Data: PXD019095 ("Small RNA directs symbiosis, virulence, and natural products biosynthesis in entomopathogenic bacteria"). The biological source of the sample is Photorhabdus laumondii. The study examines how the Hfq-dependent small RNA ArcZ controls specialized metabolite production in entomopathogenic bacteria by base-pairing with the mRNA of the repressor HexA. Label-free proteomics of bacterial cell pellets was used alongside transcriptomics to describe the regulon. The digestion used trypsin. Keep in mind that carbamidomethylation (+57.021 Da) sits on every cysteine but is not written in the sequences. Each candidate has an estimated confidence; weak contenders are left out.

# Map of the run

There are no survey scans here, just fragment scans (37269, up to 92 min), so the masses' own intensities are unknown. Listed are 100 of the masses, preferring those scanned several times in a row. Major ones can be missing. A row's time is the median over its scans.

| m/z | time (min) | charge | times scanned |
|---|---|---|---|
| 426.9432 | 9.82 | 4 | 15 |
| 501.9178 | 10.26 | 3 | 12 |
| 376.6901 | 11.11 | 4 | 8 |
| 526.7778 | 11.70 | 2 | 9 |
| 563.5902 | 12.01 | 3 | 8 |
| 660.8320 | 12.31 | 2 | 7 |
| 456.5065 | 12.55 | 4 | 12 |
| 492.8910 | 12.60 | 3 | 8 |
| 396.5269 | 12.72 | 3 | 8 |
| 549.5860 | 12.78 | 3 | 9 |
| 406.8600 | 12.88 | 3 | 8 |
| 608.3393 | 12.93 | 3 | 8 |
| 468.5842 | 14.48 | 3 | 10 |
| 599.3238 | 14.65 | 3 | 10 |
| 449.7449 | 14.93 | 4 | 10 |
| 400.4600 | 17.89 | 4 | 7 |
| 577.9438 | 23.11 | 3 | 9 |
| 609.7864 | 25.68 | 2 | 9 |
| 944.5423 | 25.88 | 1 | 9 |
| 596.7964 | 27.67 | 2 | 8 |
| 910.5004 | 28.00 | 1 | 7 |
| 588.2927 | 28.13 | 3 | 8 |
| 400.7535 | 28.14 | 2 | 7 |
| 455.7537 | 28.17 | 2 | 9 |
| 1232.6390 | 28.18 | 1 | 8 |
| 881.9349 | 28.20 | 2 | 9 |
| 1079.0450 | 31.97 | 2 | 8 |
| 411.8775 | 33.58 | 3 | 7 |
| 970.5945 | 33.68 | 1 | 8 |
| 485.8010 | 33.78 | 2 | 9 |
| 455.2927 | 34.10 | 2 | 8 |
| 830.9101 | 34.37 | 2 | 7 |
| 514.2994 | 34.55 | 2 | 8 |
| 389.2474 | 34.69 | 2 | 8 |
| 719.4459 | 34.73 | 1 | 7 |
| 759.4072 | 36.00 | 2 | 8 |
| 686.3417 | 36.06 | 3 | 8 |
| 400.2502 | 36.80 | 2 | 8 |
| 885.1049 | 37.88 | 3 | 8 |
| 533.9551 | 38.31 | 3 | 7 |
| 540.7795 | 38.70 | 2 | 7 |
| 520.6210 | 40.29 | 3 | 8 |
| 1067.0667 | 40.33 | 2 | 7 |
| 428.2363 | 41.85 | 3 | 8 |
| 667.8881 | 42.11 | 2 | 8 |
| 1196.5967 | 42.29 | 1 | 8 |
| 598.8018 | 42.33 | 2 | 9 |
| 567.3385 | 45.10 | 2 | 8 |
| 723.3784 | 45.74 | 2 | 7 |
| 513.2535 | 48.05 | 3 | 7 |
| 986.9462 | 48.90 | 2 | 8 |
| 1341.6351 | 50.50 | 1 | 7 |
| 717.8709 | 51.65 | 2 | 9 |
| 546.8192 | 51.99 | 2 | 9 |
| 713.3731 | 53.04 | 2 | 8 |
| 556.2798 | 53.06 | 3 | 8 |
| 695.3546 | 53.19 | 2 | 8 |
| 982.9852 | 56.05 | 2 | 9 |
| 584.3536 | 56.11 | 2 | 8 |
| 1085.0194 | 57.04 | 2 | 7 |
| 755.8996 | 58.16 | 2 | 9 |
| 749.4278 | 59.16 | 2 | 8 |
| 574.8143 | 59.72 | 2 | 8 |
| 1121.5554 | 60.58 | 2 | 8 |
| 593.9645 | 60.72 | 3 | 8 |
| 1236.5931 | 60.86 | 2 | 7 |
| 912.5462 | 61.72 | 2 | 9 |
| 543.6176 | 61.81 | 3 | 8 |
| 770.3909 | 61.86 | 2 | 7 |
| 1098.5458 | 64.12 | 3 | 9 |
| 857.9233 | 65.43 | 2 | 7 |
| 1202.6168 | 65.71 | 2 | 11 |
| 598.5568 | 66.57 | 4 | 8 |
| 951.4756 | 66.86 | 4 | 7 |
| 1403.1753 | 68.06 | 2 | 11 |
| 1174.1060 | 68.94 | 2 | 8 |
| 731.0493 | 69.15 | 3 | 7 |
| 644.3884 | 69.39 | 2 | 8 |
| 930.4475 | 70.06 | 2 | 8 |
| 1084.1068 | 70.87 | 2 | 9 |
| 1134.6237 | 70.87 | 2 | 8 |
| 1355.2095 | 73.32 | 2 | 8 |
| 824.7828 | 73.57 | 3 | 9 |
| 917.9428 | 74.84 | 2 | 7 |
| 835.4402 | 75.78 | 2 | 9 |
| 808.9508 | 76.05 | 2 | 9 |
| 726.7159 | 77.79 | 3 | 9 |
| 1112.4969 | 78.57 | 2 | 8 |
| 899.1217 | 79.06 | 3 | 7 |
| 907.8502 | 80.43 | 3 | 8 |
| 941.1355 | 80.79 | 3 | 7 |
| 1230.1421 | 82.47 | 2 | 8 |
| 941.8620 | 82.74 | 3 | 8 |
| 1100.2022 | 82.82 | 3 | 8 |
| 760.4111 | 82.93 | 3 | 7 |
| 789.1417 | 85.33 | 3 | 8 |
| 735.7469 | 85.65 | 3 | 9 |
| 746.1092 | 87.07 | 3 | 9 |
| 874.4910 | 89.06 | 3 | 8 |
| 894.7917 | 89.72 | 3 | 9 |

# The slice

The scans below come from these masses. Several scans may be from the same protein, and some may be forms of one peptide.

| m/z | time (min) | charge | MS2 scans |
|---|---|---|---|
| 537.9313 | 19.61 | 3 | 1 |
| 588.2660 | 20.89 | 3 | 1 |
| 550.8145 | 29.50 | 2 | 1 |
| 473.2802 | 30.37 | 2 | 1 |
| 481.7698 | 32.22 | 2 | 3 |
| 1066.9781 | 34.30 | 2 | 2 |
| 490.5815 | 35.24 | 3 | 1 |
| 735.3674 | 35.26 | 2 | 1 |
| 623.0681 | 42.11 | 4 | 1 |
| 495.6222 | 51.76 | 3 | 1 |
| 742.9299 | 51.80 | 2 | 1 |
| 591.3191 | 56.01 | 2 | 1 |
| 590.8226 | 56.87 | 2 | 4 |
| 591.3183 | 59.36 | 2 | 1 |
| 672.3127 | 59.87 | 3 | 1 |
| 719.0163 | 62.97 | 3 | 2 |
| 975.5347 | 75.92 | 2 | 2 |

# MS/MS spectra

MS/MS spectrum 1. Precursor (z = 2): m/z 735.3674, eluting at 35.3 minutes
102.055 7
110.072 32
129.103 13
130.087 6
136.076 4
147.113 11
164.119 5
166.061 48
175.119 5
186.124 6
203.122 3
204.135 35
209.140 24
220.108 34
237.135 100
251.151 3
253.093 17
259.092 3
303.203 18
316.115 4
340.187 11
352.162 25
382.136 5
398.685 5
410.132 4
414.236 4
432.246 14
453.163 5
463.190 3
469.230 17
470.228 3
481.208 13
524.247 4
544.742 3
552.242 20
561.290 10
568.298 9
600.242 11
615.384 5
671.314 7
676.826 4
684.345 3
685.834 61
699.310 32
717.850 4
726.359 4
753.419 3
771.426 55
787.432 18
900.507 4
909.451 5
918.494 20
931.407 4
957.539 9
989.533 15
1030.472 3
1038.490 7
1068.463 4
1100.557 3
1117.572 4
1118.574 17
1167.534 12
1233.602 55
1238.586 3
Assignments: 147.113 (y1) | 204.135 (y2) | 303.203 (y3) | 432.246 (y4) | 561.290 (y5) | 771.426 (y7) | 918.494 (y8) | 989.533 (y9) | 1118.574 (y10) | 1233.602 (y11) | 685.834 (y12++) | 237.135 (b2) | 352.162 (b3) | 481.208 (b4) | 552.242 (b5) | 699.310 (b6) | 398.685 (b7++) | 909.451 (b8) | 1038.490 (b9) | 1167.534 (b10) | 129.103 (y1-H2O) | 130.087 (y1-NH3) | 186.124 (y2-H2O) | 414.236 (y4-H2O) | 753.419 (y7-H2O) | 1100.557 (y10-H2O) | 676.826 (y12-H2O++) | 463.190 (b4-H2O) | 209.140 (a2) | 524.247 (a5) | 671.314 (a6) | 726.359 (precursor-H2O++) | 253.093 (int HD) | 259.092 (int EE) | 316.115 (int DEA) | 340.187 (int PLE) | 382.136 (int HDE) | 469.230 (int PLEE) | 568.298 (int PLEEV) | 102.055 (immonium E) | 110.072 (immonium H) | 470.228 (int PLEE M+1)
Proposed peptide: VHDEAFPLEEVGK
Confidence: 99%
Could also be: none found
Protein: Exodeoxyribonuclease III (xthA, A0A6L9JMY2)

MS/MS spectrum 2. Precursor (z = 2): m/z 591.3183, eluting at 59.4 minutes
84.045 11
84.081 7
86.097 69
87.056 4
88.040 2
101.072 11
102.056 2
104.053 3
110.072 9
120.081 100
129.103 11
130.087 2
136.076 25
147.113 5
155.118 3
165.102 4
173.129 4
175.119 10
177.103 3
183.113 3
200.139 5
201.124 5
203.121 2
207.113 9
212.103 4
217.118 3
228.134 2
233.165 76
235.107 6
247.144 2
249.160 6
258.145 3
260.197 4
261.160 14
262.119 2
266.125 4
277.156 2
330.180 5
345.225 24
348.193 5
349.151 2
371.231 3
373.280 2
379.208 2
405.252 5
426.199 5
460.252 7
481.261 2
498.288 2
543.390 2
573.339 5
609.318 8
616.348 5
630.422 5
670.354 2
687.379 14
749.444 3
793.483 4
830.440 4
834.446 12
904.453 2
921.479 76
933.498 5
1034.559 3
Assignments: 175.119 (y1) | 345.225 (y3) | 460.252 (y4) | 573.339 (y5) | 687.379 (y6) | 834.446 (y7) | 921.479 (y8) | 1034.559 (y9) | 261.160 (b2) | 348.193 (b3) | 670.354 (y6-NH3) | 904.453 (y8-NH3) | 330.180 (b3-H2O) | 233.165 (a2) | 173.129 (int IS-CO) | 183.113 (int IS-H2O) | 200.139 (int NI-CO) | 201.124 (int IS) | 207.113 (int SF-CO) | 228.134 (int NI) | 235.107 (int SF) | 262.119 (int FN) | 349.151 (int SFN) | 86.097 (immonium L/I) | 87.056 (immonium N) | 120.081 (immonium F)
Proposed peptide: FISFNIN(+0.98)GLR
Confidence: 99%
Could also be: none found
Protein: Exodeoxyribonuclease III (xthA, A0A6L9JMY2)

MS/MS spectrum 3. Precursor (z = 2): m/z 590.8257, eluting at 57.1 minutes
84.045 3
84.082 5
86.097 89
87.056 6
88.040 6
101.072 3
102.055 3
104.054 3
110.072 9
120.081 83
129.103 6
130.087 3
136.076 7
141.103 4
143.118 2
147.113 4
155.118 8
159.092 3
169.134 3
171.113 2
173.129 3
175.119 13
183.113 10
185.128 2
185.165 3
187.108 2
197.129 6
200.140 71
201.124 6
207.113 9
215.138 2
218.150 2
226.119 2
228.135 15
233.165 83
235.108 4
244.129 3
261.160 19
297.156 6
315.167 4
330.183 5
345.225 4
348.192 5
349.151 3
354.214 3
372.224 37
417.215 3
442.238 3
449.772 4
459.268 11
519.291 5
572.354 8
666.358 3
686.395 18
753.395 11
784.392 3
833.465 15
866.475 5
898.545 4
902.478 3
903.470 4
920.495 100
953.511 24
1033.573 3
Compared with scan 2, the neutral mass is about 0.99 Da lighter. The peaks in common include scan 2's b2, b3, y1 and y3. Shifted by that mass: that scan's y4 to 459.268, y5 to 572.354, y6 to 686.395, y7 to 833.465, y8 to 920.495.
Assignments: 175.119 (y1) | 345.225 (y3) | 459.268 (y4) | 572.354 (y5) | 686.395 (y6) | 833.465 (y7) | 920.495 (y8) | 1033.573 (y9) | 261.160 (b2) | 348.192 (b3) | 442.238 (y4-NH3) | 902.478 (y8-H2O) | 903.470 (y8-NH3) | 330.183 (b3-H2O) | 233.165 (a2) | 143.118 (int GL-CO) | 171.113 (int GL) | 173.129 (int IS-CO) | 183.113 (int IS-H2O) | 201.124 (int IS) | 207.113 (int SF-CO) | 235.108 (int SF) | 349.151 (int SFN) | 86.097 (immonium L/I) | 87.056 (immonium N) | 120.081 (immonium F)
Proposed peptide: FISFNINGLR
Confidence: 99%
Could also be: none found
Protein: Exodeoxyribonuclease III (xthA, A0A6L9JMY2)
Probably mixed in: NISLSFFPGAK, 2+, precursor 590.82. Ions: 147.113 (y1) | 218.150 (y2) | 228.135 (b2) | 315.167 (b3) | 372.224 (y4) | 519.291 (y5) | 666.358 (y6) | 753.395 (y7) | 866.475 (y8) | 953.511 (y9)

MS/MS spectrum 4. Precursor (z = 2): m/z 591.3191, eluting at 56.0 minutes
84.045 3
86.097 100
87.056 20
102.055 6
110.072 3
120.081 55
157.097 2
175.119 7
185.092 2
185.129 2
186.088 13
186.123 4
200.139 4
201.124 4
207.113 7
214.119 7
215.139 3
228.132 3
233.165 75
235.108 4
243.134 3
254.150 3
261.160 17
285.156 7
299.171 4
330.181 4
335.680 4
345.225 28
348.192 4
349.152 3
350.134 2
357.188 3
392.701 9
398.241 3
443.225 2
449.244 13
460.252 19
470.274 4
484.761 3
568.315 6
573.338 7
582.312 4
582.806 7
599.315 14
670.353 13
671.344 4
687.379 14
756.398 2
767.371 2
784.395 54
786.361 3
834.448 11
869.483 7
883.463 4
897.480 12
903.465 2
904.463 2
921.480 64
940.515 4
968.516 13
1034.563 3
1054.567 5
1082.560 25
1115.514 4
Same precursor as scan 2, but 3 min earlier. Shared peaks include scan 2's y1, y3, y4, y5, y6, y7, y8 and y9.
Assignments: 175.119 (y1) | 345.225 (y3) | 460.252 (y4) | 573.338 (y5) | 687.379 (y6) | 834.448 (y7) | 921.480 (y8) | 1034.563 (y9) | 261.160 (b2) | 348.192 (b3) | 443.225 (y4-NH3) | 670.353 (y6-NH3) | 335.680 (y6-NH3++) | 903.465 (y8-H2O) | 330.181 (b3-H2O) | 233.165 (a2) | 582.312 (precursor-H2O++) | 582.806 (precursor-NH3++) | 200.139 (int NI-CO) | 201.124 (int IS) | 207.113 (int SF-CO) | 228.132 (int NI) | 235.108 (int SF) | 349.152 (int SFN) | 86.097 (immonium L/I) | 87.056 (immonium N) | 120.081 (immonium F) | 904.463 (y8-H2O M+1)
Proposed peptide: FISFNIN(+0.98)GLR
Confidence: 99%
Could also be: none found
Protein: Exodeoxyribonuclease III (xthA, A0A6L9JMY2)

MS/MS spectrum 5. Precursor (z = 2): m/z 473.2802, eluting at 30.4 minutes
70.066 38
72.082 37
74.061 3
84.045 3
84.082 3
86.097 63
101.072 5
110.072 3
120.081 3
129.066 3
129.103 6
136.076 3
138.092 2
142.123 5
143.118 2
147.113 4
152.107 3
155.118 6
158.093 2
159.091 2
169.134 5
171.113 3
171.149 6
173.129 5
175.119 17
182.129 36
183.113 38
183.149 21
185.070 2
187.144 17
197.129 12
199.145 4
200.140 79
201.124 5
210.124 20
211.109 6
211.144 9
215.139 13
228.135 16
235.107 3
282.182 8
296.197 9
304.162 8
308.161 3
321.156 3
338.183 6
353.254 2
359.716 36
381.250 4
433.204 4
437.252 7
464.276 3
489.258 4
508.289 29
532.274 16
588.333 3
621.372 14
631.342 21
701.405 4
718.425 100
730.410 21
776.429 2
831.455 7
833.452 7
Assignments: 175.119 (y1) | 338.183 (y2) | 437.252 (y3) | 508.289 (y4) | 621.372 (y5) | 718.425 (y6) | 359.716 (y6++) | 228.135 (b2) | 158.093 (y1-NH3) | 321.156 (y2-NH3) | 701.405 (y6-NH3) | 210.124 (b2-H2O) | 211.109 (b2-NH3) | 308.161 (b3-NH3) | 101.072 (a1) | 200.140 (a2) | 464.276 (precursor-H2O++) | 143.118 (int AV-CO) | 169.134 (int VP-CO) | 171.113 (int AV) | 183.149 (int PL-CO) | 197.129 (int VP) | 211.144 (int PL) | 282.182 (int PLA) | 381.250 (int VPLA) | 70.066 (immonium P) | 72.082 (immonium V) | 84.045 (immonium Q-NH3) | 86.097 (immonium L/I) | 136.076 (immonium Y)
Proposed peptide: QVPLAVYR
Confidence: 99%
Could also be: none found
Protein: Exodeoxyribonuclease III (xthA, A0A6L9JMY2)
Probably mixed in: LTVVVEER, 2+, precursor 472.77. Ions: 215.139 (b2) | 304.162 (y2) | 433.204 (y3) | 532.274 (y4) | 631.342 (y5) | 730.410 (y6) | 831.455 (y7)

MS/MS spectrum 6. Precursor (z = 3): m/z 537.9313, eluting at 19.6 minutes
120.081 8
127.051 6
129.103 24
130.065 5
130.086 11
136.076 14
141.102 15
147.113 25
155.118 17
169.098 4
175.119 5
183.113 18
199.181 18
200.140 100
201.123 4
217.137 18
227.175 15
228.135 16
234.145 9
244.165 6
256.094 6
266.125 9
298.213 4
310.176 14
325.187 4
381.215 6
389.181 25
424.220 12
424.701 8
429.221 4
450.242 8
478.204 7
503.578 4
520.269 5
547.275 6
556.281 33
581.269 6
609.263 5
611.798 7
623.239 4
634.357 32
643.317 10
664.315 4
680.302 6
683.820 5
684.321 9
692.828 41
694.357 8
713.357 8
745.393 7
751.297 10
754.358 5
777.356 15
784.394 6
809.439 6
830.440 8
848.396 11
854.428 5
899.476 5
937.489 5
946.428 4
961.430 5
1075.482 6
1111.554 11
Assignments: 147.113 (y1) | 310.176 (y2) | 424.220 (y3) | 634.357 (y5) | 899.476 (y7) | 450.242 (y7++) | 1111.554 (y9) | 556.281 (y9++) | 664.315 (y11++) | 692.828 (y12++) | 228.135 (b2) | 1075.482 (b10) | 129.103 (y1-H2O) | 130.086 (y1-NH3) | 745.393 (y6-NH3) | 547.275 (y9-H2O++) | 611.798 (y10-H2O++) | 683.820 (y12-H2O++) | 684.321 (y12-NH3++) | 200.140 (a2) | 266.125 (int HQ) | 325.187 (int PIN) | 478.204 (int PDHQ) | 136.076 (immonium Y)
Proposed peptide: NIGSEPDHQPINYK
Confidence: 99%
Could also be: none found
Protein: Dipeptide and tripeptide permease B (dtpB, A0A6L9JJS6)

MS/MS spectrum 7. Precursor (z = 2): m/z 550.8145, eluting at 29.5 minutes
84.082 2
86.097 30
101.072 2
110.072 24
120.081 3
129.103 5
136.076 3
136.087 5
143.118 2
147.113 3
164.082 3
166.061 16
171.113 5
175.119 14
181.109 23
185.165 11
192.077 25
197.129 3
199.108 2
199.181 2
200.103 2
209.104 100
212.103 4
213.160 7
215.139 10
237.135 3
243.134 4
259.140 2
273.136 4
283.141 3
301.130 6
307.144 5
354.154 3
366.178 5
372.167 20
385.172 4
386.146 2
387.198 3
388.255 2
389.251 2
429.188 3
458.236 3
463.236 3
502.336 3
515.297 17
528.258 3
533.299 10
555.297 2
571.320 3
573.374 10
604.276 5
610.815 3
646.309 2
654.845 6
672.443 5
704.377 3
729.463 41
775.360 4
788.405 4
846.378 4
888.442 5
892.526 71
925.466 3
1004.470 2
Assignments: 175.119 (y1) | 389.251 (y3) | 502.336 (y4) | 573.374 (y5) | 672.443 (y6) | 729.463 (y7) | 892.526 (y8) | 515.297 (y9++) | 209.104 (b2) | 372.167 (b3) | 429.188 (b4) | 528.258 (b5) | 259.140 (y2-NH3) | 354.154 (b3-H2O) | 181.109 (a2) | 143.118 (int VA-CO) | 171.113 (int VA) | 197.129 (int LT-H2O) | 215.139 (int LT) | 273.136 (int HY-CO) | 301.130 (int HY) | 86.097 (immonium L/I) | 110.072 (immonium H) | 136.076 (immonium Y)
Proposed peptide: AHYGVALLTR
Confidence: 99%
Could also be: none found
Protein: Exodeoxyribonuclease III (xthA, A0A6L9JMY2)

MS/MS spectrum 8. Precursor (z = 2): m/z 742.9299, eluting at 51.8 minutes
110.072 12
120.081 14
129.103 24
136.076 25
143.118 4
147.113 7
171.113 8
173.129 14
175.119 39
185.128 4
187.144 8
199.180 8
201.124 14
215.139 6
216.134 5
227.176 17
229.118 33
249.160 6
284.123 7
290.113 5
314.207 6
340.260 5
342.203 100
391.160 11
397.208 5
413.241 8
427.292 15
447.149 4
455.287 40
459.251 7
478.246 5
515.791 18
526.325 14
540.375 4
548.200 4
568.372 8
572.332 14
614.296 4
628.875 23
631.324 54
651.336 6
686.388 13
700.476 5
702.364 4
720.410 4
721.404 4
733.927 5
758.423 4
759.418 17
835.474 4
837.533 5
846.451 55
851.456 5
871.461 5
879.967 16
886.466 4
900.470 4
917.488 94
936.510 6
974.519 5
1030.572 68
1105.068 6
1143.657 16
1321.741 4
Assignments: 175.119 (y1) | 631.324 (y5) | 759.418 (y6) | 846.451 (y7) | 917.488 (y8) | 459.251 (y8++) | 1030.572 (y9) | 515.791 (y9++) | 1143.657 (y10) | 572.332 (y10++) | 628.875 (y11++) | 686.388 (y12++) | 229.118 (b2) | 342.203 (b3) | 455.287 (b4) | 568.372 (b5) | 614.296 (y5-NH3) | 900.470 (y8-NH3) | 201.124 (a2) | 314.207 (a3) | 427.292 (a4) | 540.375 (a5) | 733.927 (precursor-H2O++) | 185.128 (int LA) | 199.180 (int LL-CO) | 216.134 (int SK) | 227.176 (int LL) | 340.260 (int LLL)
Proposed peptide: IDLLLASKPLMDR
Confidence: 99%
Could also be: none found
Protein: Exodeoxyribonuclease III (xthA, A0A6L9JMY2)

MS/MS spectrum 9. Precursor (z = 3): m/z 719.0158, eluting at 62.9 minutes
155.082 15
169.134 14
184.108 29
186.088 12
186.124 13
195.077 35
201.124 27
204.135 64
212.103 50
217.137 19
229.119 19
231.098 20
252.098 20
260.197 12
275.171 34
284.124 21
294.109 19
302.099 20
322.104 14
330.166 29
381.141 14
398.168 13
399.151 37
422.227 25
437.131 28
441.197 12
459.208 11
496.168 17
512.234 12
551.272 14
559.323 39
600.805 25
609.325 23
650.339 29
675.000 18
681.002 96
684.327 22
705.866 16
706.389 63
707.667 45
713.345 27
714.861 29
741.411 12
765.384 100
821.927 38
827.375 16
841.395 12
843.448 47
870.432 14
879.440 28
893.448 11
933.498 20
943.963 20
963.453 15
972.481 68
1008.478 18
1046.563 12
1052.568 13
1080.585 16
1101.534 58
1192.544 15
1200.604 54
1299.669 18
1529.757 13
Assignments: 204.135 (y2) | 275.171 (y3) | 559.323 (y6) | 706.389 (y7) | 843.448 (y8) | 422.227 (y8++) | 1101.534 (y10) | 551.272 (y10++) | 1200.604 (y11) | 600.805 (y11++) | 1299.669 (y12) | 650.339 (y12++) | 714.861 (y13++) | 1529.757 (y14) | 765.384 (y14++) | 821.927 (y15++) | 879.440 (y16++) | 943.963 (y17++) | 681.002 (y19+++) | 212.103 (b2) | 398.168 (b4) | 827.375 (b15++) | 186.124 (y2-H2O) | 870.432 (y16-H2O++) | 195.077 (b2-NH3) | 252.098 (b3-NH3) | 381.141 (b4-NH3) | 496.168 (b5-NH3) | 184.108 (a2) | 713.345 (precursor-NH3+++) | 155.082 (int PG) | 201.124 (int DI-CO) | 229.119 (int DI) | 231.098 (int TE) | 284.124 (int PGE) | 302.099 (int GED) | 330.166 (int DIT) | 399.151 (int PGED) | 459.208 (int EDIT) | 512.234 (int PGEDI)
Proposed peptide: NPGEDITEVVEEHFGNLAGK
Confidence: 99%
Could also be: none found
Protein: HAAAP family serine/threonine permease (GPY51_00505, A0A6L9JKY9)

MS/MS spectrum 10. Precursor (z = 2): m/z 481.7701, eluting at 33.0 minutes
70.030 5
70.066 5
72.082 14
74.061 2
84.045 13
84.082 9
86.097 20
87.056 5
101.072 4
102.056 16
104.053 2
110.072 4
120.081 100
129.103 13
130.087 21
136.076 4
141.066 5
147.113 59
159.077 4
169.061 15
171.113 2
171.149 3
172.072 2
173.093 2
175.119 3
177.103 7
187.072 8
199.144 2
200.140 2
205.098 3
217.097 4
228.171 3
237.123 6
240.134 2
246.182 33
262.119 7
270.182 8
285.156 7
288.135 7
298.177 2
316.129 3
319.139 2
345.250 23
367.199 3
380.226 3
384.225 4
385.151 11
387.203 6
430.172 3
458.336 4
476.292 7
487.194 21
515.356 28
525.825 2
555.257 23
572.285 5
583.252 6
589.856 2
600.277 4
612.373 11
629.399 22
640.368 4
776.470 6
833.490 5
Assignments: 147.113 (y1) | 246.182 (y2) | 345.250 (y3) | 458.336 (y4) | 515.356 (y5) | 629.399 (y6) | 776.470 (y7) | 833.490 (y8) | 187.072 (b2) | 129.103 (y1-H2O) | 130.087 (y1-NH3) | 228.171 (y2-H2O) | 612.373 (y6-NH3) | 380.226 (y7-NH3++) | 169.061 (b2-H2O) | 316.129 (b3-H2O) | 430.172 (b4-H2O) | 487.194 (b5-H2O) | 600.277 (b6-H2O) | 102.056 (a1) | 159.077 (a2) | 171.113 (int GI) | 171.149 (int VV-CO) | 172.072 (int NG) | 177.103 (int GF-CO) | 199.144 (int VV) | 205.098 (int GF) | 262.119 (int FN) | 270.182 (int GIV) | 285.156 (int NGI) | 319.139 (int GFN) | 384.225 (int NGIV) | 72.082 (immonium V) | 84.045 (immonium E-H2O) | 84.082 (immonium K-NH3) | 86.097 (immonium L/I) | 87.056 (immonium N) | 120.081 (immonium F)
Proposed peptide: EGFNGIVVK
Confidence: 99%
Could also be: none found
Protein: HAAAP family serine/threonine permease (GPY51_00505, A0A6L9JKY9)

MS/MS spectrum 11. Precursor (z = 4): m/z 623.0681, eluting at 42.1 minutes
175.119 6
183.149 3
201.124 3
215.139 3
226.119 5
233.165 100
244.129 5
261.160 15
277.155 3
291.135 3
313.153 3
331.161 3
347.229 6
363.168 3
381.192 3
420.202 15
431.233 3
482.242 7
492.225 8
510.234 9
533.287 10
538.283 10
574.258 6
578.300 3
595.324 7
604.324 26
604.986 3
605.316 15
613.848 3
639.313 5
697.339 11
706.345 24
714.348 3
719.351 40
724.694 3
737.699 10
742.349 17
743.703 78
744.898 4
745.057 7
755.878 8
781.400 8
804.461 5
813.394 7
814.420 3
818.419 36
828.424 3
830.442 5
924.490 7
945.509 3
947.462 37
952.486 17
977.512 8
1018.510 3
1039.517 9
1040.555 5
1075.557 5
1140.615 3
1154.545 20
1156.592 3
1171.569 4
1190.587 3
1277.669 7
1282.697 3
Assignments: no ion series assigned
Proposed peptide: none found

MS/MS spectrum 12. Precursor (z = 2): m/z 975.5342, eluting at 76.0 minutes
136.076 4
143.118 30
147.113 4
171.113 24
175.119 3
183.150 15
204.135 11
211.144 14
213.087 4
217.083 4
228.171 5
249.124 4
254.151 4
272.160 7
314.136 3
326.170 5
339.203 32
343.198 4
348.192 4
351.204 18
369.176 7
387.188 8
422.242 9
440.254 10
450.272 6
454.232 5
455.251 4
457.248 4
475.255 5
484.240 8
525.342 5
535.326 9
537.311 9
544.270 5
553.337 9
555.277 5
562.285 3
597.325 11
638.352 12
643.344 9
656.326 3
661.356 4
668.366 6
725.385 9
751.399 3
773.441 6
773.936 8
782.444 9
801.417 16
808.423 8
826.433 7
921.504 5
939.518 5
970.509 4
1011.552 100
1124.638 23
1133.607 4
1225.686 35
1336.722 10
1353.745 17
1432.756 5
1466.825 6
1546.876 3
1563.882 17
Assignments: 147.113 (y1) | 204.135 (y2) | 351.204 (y3) | 450.272 (y4) | 638.352 (y6) | 801.417 (y7) | 1011.552 (y9) | 1124.638 (y10) | 1225.686 (y11) | 1353.745 (y12) | 1466.825 (y13) | 1563.882 (y14) | 782.444 (y14++) | 171.113 (b2) | 272.160 (b3) | 387.188 (b4) | 484.240 (b5) | 597.325 (b6) | 725.385 (b7) | 826.433 (b8) | 939.518 (b9) | 1336.722 (y12-NH3) | 668.366 (y12-H2O++) | 773.441 (y14-H2O++) | 773.936 (y14-NH3++) | 254.151 (b3-H2O) | 369.176 (b4-H2O) | 808.423 (b8-H2O) | 921.504 (b9-H2O) | 143.118 (a2) | 183.150 (int PL-CO) | 211.144 (int PL) | 213.087 (int DP) | 217.083 (int TD) | 314.136 (int TDP) | 326.170 (int DPL) | 339.203 (int PLQ) | 343.198 (int LQT) | 440.254 (int PLQT) | 454.232 (int DPLQ) | 475.255 (int PIYT) | 553.337 (int PLQTL) | 562.285 (int PIYTS) | 661.356 (int PIYTSV) | 136.076 (immonium Y)
Proposed peptide: GITDPLQTLPIYTSVFGK
Confidence: 99%
Could also be: none found
Protein: Dipeptide and tripeptide permease B (dtpB, A0A6L9JJS6)

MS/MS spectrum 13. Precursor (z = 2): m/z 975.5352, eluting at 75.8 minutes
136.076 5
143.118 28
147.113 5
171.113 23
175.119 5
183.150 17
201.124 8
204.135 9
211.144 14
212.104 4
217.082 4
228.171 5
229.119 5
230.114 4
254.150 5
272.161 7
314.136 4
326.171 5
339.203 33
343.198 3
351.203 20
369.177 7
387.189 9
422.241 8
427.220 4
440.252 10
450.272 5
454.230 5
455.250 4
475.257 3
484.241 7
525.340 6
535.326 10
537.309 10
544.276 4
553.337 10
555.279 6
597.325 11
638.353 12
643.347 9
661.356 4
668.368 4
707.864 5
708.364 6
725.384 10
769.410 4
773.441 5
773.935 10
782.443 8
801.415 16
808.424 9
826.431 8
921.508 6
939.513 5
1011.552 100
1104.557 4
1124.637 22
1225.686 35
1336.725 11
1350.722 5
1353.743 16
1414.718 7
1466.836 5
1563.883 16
The same precursor as scan 12 and at about the same time. The peaks in common include scan 12's y7, y9, y10, y11, y12, y13, y14 and y14++.
Assignments: 147.113 (y1) | 204.135 (y2) | 351.203 (y3) | 450.272 (y4) | 537.309 (y5) | 638.353 (y6) | 801.415 (y7) | 1011.552 (y9) | 1124.637 (y10) | 1225.686 (y11) | 1353.743 (y12) | 1466.836 (y13) | 1563.883 (y14) | 782.443 (y14++) | 171.113 (b2) | 272.161 (b3) | 387.189 (b4) | 484.241 (b5) | 597.325 (b6) | 725.384 (b7) | 826.431 (b8) | 939.513 (b9) | 1336.725 (y12-NH3) | 668.368 (y12-H2O++) | 773.441 (y14-H2O++) | 773.935 (y14-NH3++) | 254.150 (b3-H2O) | 369.177 (b4-H2O) | 708.364 (b7-NH3) | 808.424 (b8-H2O) | 921.508 (b9-H2O) | 143.118 (a2) | 183.150 (int PL-CO) | 211.144 (int PL) | 212.104 (int QT-H2O) | 217.082 (int TD) | 230.114 (int QT) | 314.136 (int TDP) | 326.171 (int DPL) | 339.203 (int PLQ) | 343.198 (int LQT) | 427.220 (int ITDP) | 440.252 (int PLQT) | 454.230 (int DPLQ) | 475.257 (int PIYT) | 553.337 (int PLQTL) | 661.356 (int PIYTSV) | 136.076 (immonium Y)
Proposed peptide: GITDPLQTLPIYTSVFGK
Confidence: 99%
Could also be: none found
Protein: Dipeptide and tripeptide permease B (dtpB, A0A6L9JJS6)

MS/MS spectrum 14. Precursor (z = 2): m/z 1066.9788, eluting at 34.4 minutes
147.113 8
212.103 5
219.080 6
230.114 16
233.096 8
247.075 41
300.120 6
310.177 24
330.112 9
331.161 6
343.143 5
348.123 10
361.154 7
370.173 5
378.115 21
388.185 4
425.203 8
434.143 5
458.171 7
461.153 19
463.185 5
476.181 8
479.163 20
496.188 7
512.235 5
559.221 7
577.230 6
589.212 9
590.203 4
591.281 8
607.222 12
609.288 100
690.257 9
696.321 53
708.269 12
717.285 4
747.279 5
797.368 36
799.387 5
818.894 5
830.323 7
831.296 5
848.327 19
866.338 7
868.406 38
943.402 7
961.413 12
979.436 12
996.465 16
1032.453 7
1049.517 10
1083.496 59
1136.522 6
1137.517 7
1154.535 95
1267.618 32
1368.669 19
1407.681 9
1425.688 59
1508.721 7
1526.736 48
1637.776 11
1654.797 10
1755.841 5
Assignments: 147.113 (y1) | 310.177 (y2) | 425.203 (y3) | 512.235 (y4) | 609.288 (y5) | 696.321 (y6) | 797.368 (y7) | 868.406 (y8) | 996.465 (y9) | 1083.496 (y10) | 1154.535 (y11) | 1267.618 (y12) | 1368.669 (y13) | 1425.688 (y14) | 1526.736 (y15) | 1654.797 (y16) | 1755.841 (y17) | 247.075 (b2) | 378.115 (b3) | 479.163 (b4) | 607.222 (b5) | 708.269 (b6) | 866.338 (b8) | 591.281 (y5-H2O) | 1136.522 (y11-H2O) | 1407.681 (y14-H2O) | 1508.721 (y15-H2O) | 1637.776 (y16-NH3) | 818.894 (y16-H2O++) | 461.153 (b4-H2O) | 589.212 (b5-H2O) | 690.257 (b6-H2O) | 747.279 (b7-H2O) | 848.327 (b8-H2O) | 961.413 (b9-H2O) | 1032.453 (b10-H2O) | 219.080 (a2) | 212.103 (int TQ-H2O) | 230.114 (int TQ) | 233.096 (int MT) | 300.120 (int PSD) | 330.112 (int DMT-H2O) | 331.161 (int TQT) | 343.143 (int MTQ-H2O) | 348.123 (int DMT) | 361.154 (int MTQ) | 388.185 (int TQTG) | 463.185 (int PSDY) | 476.181 (int DMTQ) | 1137.517 (y11-H2O M+1)
Proposed peptide: MDMTQTGTIASQATSPSDYK
Confidence: 99%
Could also be: none found
Protein: HAAAP family serine/threonine permease (GPY51_00505, A0A6L9JKY9)

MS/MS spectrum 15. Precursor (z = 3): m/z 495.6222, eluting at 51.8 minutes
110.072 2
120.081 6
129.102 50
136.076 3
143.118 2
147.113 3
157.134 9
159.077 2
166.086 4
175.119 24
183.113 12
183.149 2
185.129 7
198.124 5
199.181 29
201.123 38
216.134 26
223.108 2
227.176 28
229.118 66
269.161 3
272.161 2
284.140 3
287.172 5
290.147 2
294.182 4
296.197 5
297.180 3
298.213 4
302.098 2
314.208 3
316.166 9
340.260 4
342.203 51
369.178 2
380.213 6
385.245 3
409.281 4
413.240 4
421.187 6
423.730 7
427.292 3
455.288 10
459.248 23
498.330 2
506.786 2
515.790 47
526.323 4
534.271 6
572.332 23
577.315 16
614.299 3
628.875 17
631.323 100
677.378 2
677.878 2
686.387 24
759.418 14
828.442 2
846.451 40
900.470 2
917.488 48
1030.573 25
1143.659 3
The same neutral mass as scan 8, at another charge and at about the same time. Shared peaks include that scan's y8, y8++, y9, y9++, y10, y10++, y11++ and y12++.
Assignments: 175.119 (y1) | 290.147 (y2) | 421.187 (y3) | 534.271 (y4) | 631.323 (y5) | 316.166 (y5++) | 759.418 (y6) | 380.213 (y6++) | 846.451 (y7) | 423.730 (y7++) | 917.488 (y8) | 459.248 (y8++) | 1030.573 (y9) | 515.790 (y9++) | 1143.659 (y10) | 572.332 (y10++) | 628.875 (y11++) | 686.387 (y12++) | 229.118 (b2) | 342.203 (b3) | 455.288 (b4) | 614.299 (y5-NH3) | 828.442 (y7-H2O) | 506.786 (y9-H2O++) | 677.378 (y12-H2O++) | 677.878 (y12-NH3++) | 201.123 (a2) | 314.208 (a3) | 427.292 (a4) | 157.134 (int LA-CO) | 159.077 (int AS) | 185.129 (int LA) | 198.124 (int SK-H2O) | 199.181 (int LL-CO) | 216.134 (int SK) | 227.176 (int LL) | 269.161 (int ASK-H2O) | 272.161 (int LAS) | 287.172 (int ASK) | 298.213 (int LLA) | 340.260 (int LLL) | 385.245 (int LLAS)
Proposed peptide: IDLLLASKPLMDR
Confidence: 99%
Could also be: none found
Protein: Exodeoxyribonuclease III (xthA, A0A6L9JMY2)

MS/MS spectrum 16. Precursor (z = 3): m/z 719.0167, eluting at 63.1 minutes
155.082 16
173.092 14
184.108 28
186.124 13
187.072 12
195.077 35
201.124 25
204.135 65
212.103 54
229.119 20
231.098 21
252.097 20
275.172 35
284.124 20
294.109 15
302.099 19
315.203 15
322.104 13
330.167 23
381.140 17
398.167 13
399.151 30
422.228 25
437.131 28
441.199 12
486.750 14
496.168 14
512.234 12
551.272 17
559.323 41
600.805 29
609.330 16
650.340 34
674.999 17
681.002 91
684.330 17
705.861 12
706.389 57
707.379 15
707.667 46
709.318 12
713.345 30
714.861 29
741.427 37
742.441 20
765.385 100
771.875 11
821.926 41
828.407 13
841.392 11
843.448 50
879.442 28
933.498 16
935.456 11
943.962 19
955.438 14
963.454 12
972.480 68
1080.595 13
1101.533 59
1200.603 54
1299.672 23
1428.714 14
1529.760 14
The same precursor as scan 9 and at about the same time. Shared peaks include scan 9's y12++, y13++, y14, y14++, y15++, y16++, y17++ and y19+++.
Assignments: 204.135 (y2) | 275.172 (y3) | 559.323 (y6) | 706.389 (y7) | 843.448 (y8) | 422.228 (y8++) | 486.750 (y9++) | 1101.533 (y10) | 551.272 (y10++) | 1200.603 (y11) | 600.805 (y11++) | 1299.672 (y12) | 650.340 (y12++) | 1428.714 (y13) | 714.861 (y13++) | 1529.760 (y14) | 765.385 (y14++) | 821.926 (y15++) | 879.442 (y16++) | 943.962 (y17++) | 681.002 (y19+++) | 212.103 (b2) | 398.167 (b4) | 955.438 (b9) | 186.124 (y2-H2O) | 705.861 (y13-H2O++) | 935.456 (y17-NH3++) | 195.077 (b2-NH3) | 252.097 (b3-NH3) | 381.140 (b4-NH3) | 496.168 (b5-NH3) | 709.318 (b7-H2O) | 184.108 (a2) | 713.345 (precursor-NH3+++) | 155.082 (int PG) | 187.072 (int GE) | 201.124 (int DI-CO) | 229.119 (int DI) | 231.098 (int TE) | 284.124 (int PGE) | 302.099 (int GED) | 330.167 (int DIT) | 399.151 (int PGED) | 512.234 (int PGEDI)
Proposed peptide: NPGEDITEVVEEHFGNLAGK
Confidence: 99%
Could also be: none found
Protein: HAAAP family serine/threonine permease (GPY51_00505, A0A6L9JKY9)

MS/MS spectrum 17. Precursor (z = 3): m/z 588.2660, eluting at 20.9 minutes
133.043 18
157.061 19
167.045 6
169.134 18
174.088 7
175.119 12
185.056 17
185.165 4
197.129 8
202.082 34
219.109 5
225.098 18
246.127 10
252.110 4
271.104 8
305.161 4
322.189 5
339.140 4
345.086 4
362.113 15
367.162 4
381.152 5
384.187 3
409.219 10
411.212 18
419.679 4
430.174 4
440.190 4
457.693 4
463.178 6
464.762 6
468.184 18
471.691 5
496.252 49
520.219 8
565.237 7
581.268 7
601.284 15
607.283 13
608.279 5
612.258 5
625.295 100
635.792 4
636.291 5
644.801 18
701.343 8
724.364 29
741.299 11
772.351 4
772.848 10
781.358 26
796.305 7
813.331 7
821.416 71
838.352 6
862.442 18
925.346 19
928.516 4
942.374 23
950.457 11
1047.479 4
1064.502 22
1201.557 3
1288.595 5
Assignments: no ion series assigned
Proposed peptide: unassigned

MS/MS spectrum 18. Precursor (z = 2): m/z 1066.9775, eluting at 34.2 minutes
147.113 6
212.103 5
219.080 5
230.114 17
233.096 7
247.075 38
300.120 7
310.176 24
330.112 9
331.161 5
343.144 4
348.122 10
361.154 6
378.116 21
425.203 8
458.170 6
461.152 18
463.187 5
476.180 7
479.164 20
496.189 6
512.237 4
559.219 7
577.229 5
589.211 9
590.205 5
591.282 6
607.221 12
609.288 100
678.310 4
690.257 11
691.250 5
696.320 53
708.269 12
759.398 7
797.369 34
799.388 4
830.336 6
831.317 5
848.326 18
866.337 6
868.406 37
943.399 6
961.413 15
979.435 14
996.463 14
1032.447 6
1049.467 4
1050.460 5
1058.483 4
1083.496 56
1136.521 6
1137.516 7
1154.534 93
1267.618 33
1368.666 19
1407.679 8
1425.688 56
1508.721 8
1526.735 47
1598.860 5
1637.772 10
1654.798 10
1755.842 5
The same precursor as scan 14 and at about the same time. Recurring here: that scan's y10, y11, y12, y13, y14, y15, y16 and y17.
Assignments: 147.113 (y1) | 310.176 (y2) | 425.203 (y3) | 512.237 (y4) | 609.288 (y5) | 696.320 (y6) | 797.369 (y7) | 868.406 (y8) | 996.463 (y9) | 1083.496 (y10) | 1154.534 (y11) | 1267.618 (y12) | 1368.666 (y13) | 1425.688 (y14) | 1526.735 (y15) | 1654.798 (y16) | 1755.842 (y17) | 247.075 (b2) | 378.116 (b3) | 479.164 (b4) | 607.221 (b5) | 708.269 (b6) | 866.337 (b8) | 1050.460 (b10) | 591.282 (y5-H2O) | 678.310 (y6-H2O) | 1136.521 (y11-H2O) | 1407.679 (y14-H2O) | 1508.721 (y15-H2O) | 1637.772 (y16-NH3) | 461.152 (b4-H2O) | 589.211 (b5-H2O) | 690.257 (b6-H2O) | 691.250 (b6-NH3) | 848.326 (b8-H2O) | 961.413 (b9-H2O) | 1032.447 (b10-H2O) | 219.080 (a2) | 212.103 (int TQ-H2O) | 230.114 (int TQ) | 233.096 (int MT) | 300.120 (int PSD) | 330.112 (int DMT-H2O) | 331.161 (int TQT) | 343.144 (int MTQ-H2O) | 348.122 (int DMT) | 361.154 (int MTQ) | 463.187 (int PSDY) | 476.180 (int DMTQ) | 590.205 (b5-H2O M+1) | 1137.516 (y11-H2O M+1)
Proposed peptide: MDMTQTGTIASQATSPSDYK
Confidence: 99%
Could also be: none found
Protein: HAAAP family serine/threonine permease (GPY51_00505, A0A6L9JKY9)

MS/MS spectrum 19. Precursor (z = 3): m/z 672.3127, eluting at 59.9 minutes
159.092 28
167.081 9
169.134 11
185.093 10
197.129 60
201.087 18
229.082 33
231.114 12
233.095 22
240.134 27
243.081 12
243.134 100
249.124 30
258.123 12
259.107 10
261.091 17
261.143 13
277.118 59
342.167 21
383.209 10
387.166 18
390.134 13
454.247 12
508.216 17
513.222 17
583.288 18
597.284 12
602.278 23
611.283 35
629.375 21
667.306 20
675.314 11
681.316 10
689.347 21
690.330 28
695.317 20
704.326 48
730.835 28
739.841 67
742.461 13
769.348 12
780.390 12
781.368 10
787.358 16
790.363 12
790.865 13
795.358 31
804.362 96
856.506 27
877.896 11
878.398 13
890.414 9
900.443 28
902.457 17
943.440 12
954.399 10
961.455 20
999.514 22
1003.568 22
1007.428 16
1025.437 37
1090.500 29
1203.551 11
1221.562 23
Assignments: 261.143 (y2) | 943.440 (y16++) | 261.091 (b2) | 390.134 (b3) | 954.399 (b8) | 1025.437 (b9) | 513.222 (b9++) | 1221.562 (b11) | 611.283 (b11++) | 704.326 (b12++) | 739.841 (b13++) | 804.362 (b14++) | 877.896 (b15++) | 243.134 (y2-H2O) | 243.081 (b2-H2O) | 1007.428 (b9-H2O) | 1203.551 (b11-H2O) | 602.278 (b11-H2O++) | 695.317 (b12-H2O++) | 730.835 (b13-H2O++) | 795.358 (b14-H2O++) | 233.095 (a2) | 167.081 (int PS-H2O) | 169.134 (int PV-CO) | 185.093 (int PS) | 197.129 (int PV) | 201.087 (int AE) | 249.124 (int EF-CO) | 258.123 (int WA) | 259.107 (int EF-H2O) | 277.118 (int EF) | 383.209 (int PVW) | 387.166 (int WAE) | 454.247 (int APVW) | 508.216 (int PSDHA) | 583.288 (int PVWAE) | 159.092 (immonium W) | 878.398 (b15++ M+1)
Proposed peptide: EMEKPSDHAPVWAEFEI
Confidence: 99%
Could also be: none found
Protein: Exodeoxyribonuclease III (xthA, A0A6L9JMY2)

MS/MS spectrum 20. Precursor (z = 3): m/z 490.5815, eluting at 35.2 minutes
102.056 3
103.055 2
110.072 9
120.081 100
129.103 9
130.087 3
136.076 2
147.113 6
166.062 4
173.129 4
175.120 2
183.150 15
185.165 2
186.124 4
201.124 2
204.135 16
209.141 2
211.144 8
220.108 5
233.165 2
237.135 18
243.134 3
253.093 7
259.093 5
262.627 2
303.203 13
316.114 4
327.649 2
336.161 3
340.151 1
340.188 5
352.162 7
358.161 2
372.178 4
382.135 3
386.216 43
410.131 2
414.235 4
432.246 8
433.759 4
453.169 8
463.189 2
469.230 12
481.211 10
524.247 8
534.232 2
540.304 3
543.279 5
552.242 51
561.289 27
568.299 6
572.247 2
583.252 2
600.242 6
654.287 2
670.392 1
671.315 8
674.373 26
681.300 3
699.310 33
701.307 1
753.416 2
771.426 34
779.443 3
The same neutral mass as scan 1, in a different charge state and at about the same time. The peaks in common include that scan's b5, b6, y1, y2, y3, y4, y5 and y7.
Assignments: 147.113 (y1) | 204.135 (y2) | 303.203 (y3) | 432.246 (y4) | 561.289 (y5) | 674.373 (y6) | 771.426 (y7) | 386.216 (y7++) | 237.135 (b2) | 352.162 (b3) | 552.242 (b5) | 699.310 (b6) | 129.103 (y1-H2O) | 130.087 (y1-NH3) | 186.124 (y2-H2O) | 414.235 (y4-H2O) | 543.279 (y5-H2O) | 753.416 (y7-H2O) | 463.189 (b4-H2O) | 534.232 (b5-H2O) | 681.300 (b6-H2O) | 209.141 (a2) | 524.247 (a5) | 671.315 (a6) | 183.150 (int PL-CO) | 211.144 (int PL) | 243.134 (int LE) | 253.093 (int HD) | 259.093 (int EE) | 316.114 (int DEA) | 340.151 (int EEV-H2O) | 340.188 (int PLE) | 358.161 (int EEV) | 372.178 (int LEE) | 382.135 (int HDE) | 453.169 (int HDEA) | 469.230 (int PLEE) | 568.299 (int PLEEV) | 102.056 (immonium E) | 110.072 (immonium H) | 120.081 (immonium F)
Proposed peptide: VHDEAFPLEEVGK
Confidence: 99%
Could also be: none found
Protein: Exodeoxyribonuclease III (xthA, A0A6L9JMY2)

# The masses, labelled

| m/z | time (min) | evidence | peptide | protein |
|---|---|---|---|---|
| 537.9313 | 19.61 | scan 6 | NIGSEPDHQPINYK | dtpB |
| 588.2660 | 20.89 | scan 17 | unknown | - |
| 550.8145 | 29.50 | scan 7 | AHYGVALLTR | xthA |
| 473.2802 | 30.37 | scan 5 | QVPLAVYR | xthA |
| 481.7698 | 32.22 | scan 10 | EGFNGIVVK | HAAAP family serine/threonine permease (A0A6L9JKY9) |
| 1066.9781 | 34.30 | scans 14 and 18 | MDMTQTGTIASQATSPSDYK | HAAAP family serine/threonine permease (A0A6L9JKY9) |
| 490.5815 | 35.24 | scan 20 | VHDEAFPLEEVGK | xthA |
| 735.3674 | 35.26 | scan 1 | VHDEAFPLEEVGK | xthA |
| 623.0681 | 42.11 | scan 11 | unknown | - |
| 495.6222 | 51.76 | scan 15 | IDLLLASKPLMDR | xthA |
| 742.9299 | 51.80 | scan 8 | IDLLLASKPLMDR | xthA |
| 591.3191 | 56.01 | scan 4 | FISFNIN(+0.98)GLR | xthA |
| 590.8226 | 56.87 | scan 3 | FISFNINGLR | xthA |
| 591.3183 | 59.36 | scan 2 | FISFNIN(+0.98)GLR | xthA |
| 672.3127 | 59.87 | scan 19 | EMEKPSDHAPVWAEFEI | xthA |
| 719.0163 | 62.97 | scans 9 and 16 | NPGEDITEVVEEHFGNLAGK | HAAAP family serine/threonine permease (A0A6L9JKY9) |
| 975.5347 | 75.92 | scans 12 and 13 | GITDPLQTLPIYTSVFGK | dtpB |

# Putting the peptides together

- Scans 1, 2, 3, 4, 5, 7, 8, 15, 19 and 20: 6 peptides of Exodeoxyribonuclease III (xthA, A0A6L9JMY2). These scans cover residues 3-12, 37-49, 61-78, 228-240 and 252-268 of its 268 residues.
- Scans 6, 12 and 13: 2 peptides of Dipeptide and tripeptide permease B (dtpB, A0A6L9JJS6). These scans cover residues 199-212 and 443-460 of its 489 residues.
- Scans 9, 10, 14, 16 and 18: 3 peptides of HAAAP family serine/threonine permease (GPY51_00505, A0A6L9JKY9). These scans cover residues 1-20, 84-103 and 329-337 of its 432 residues.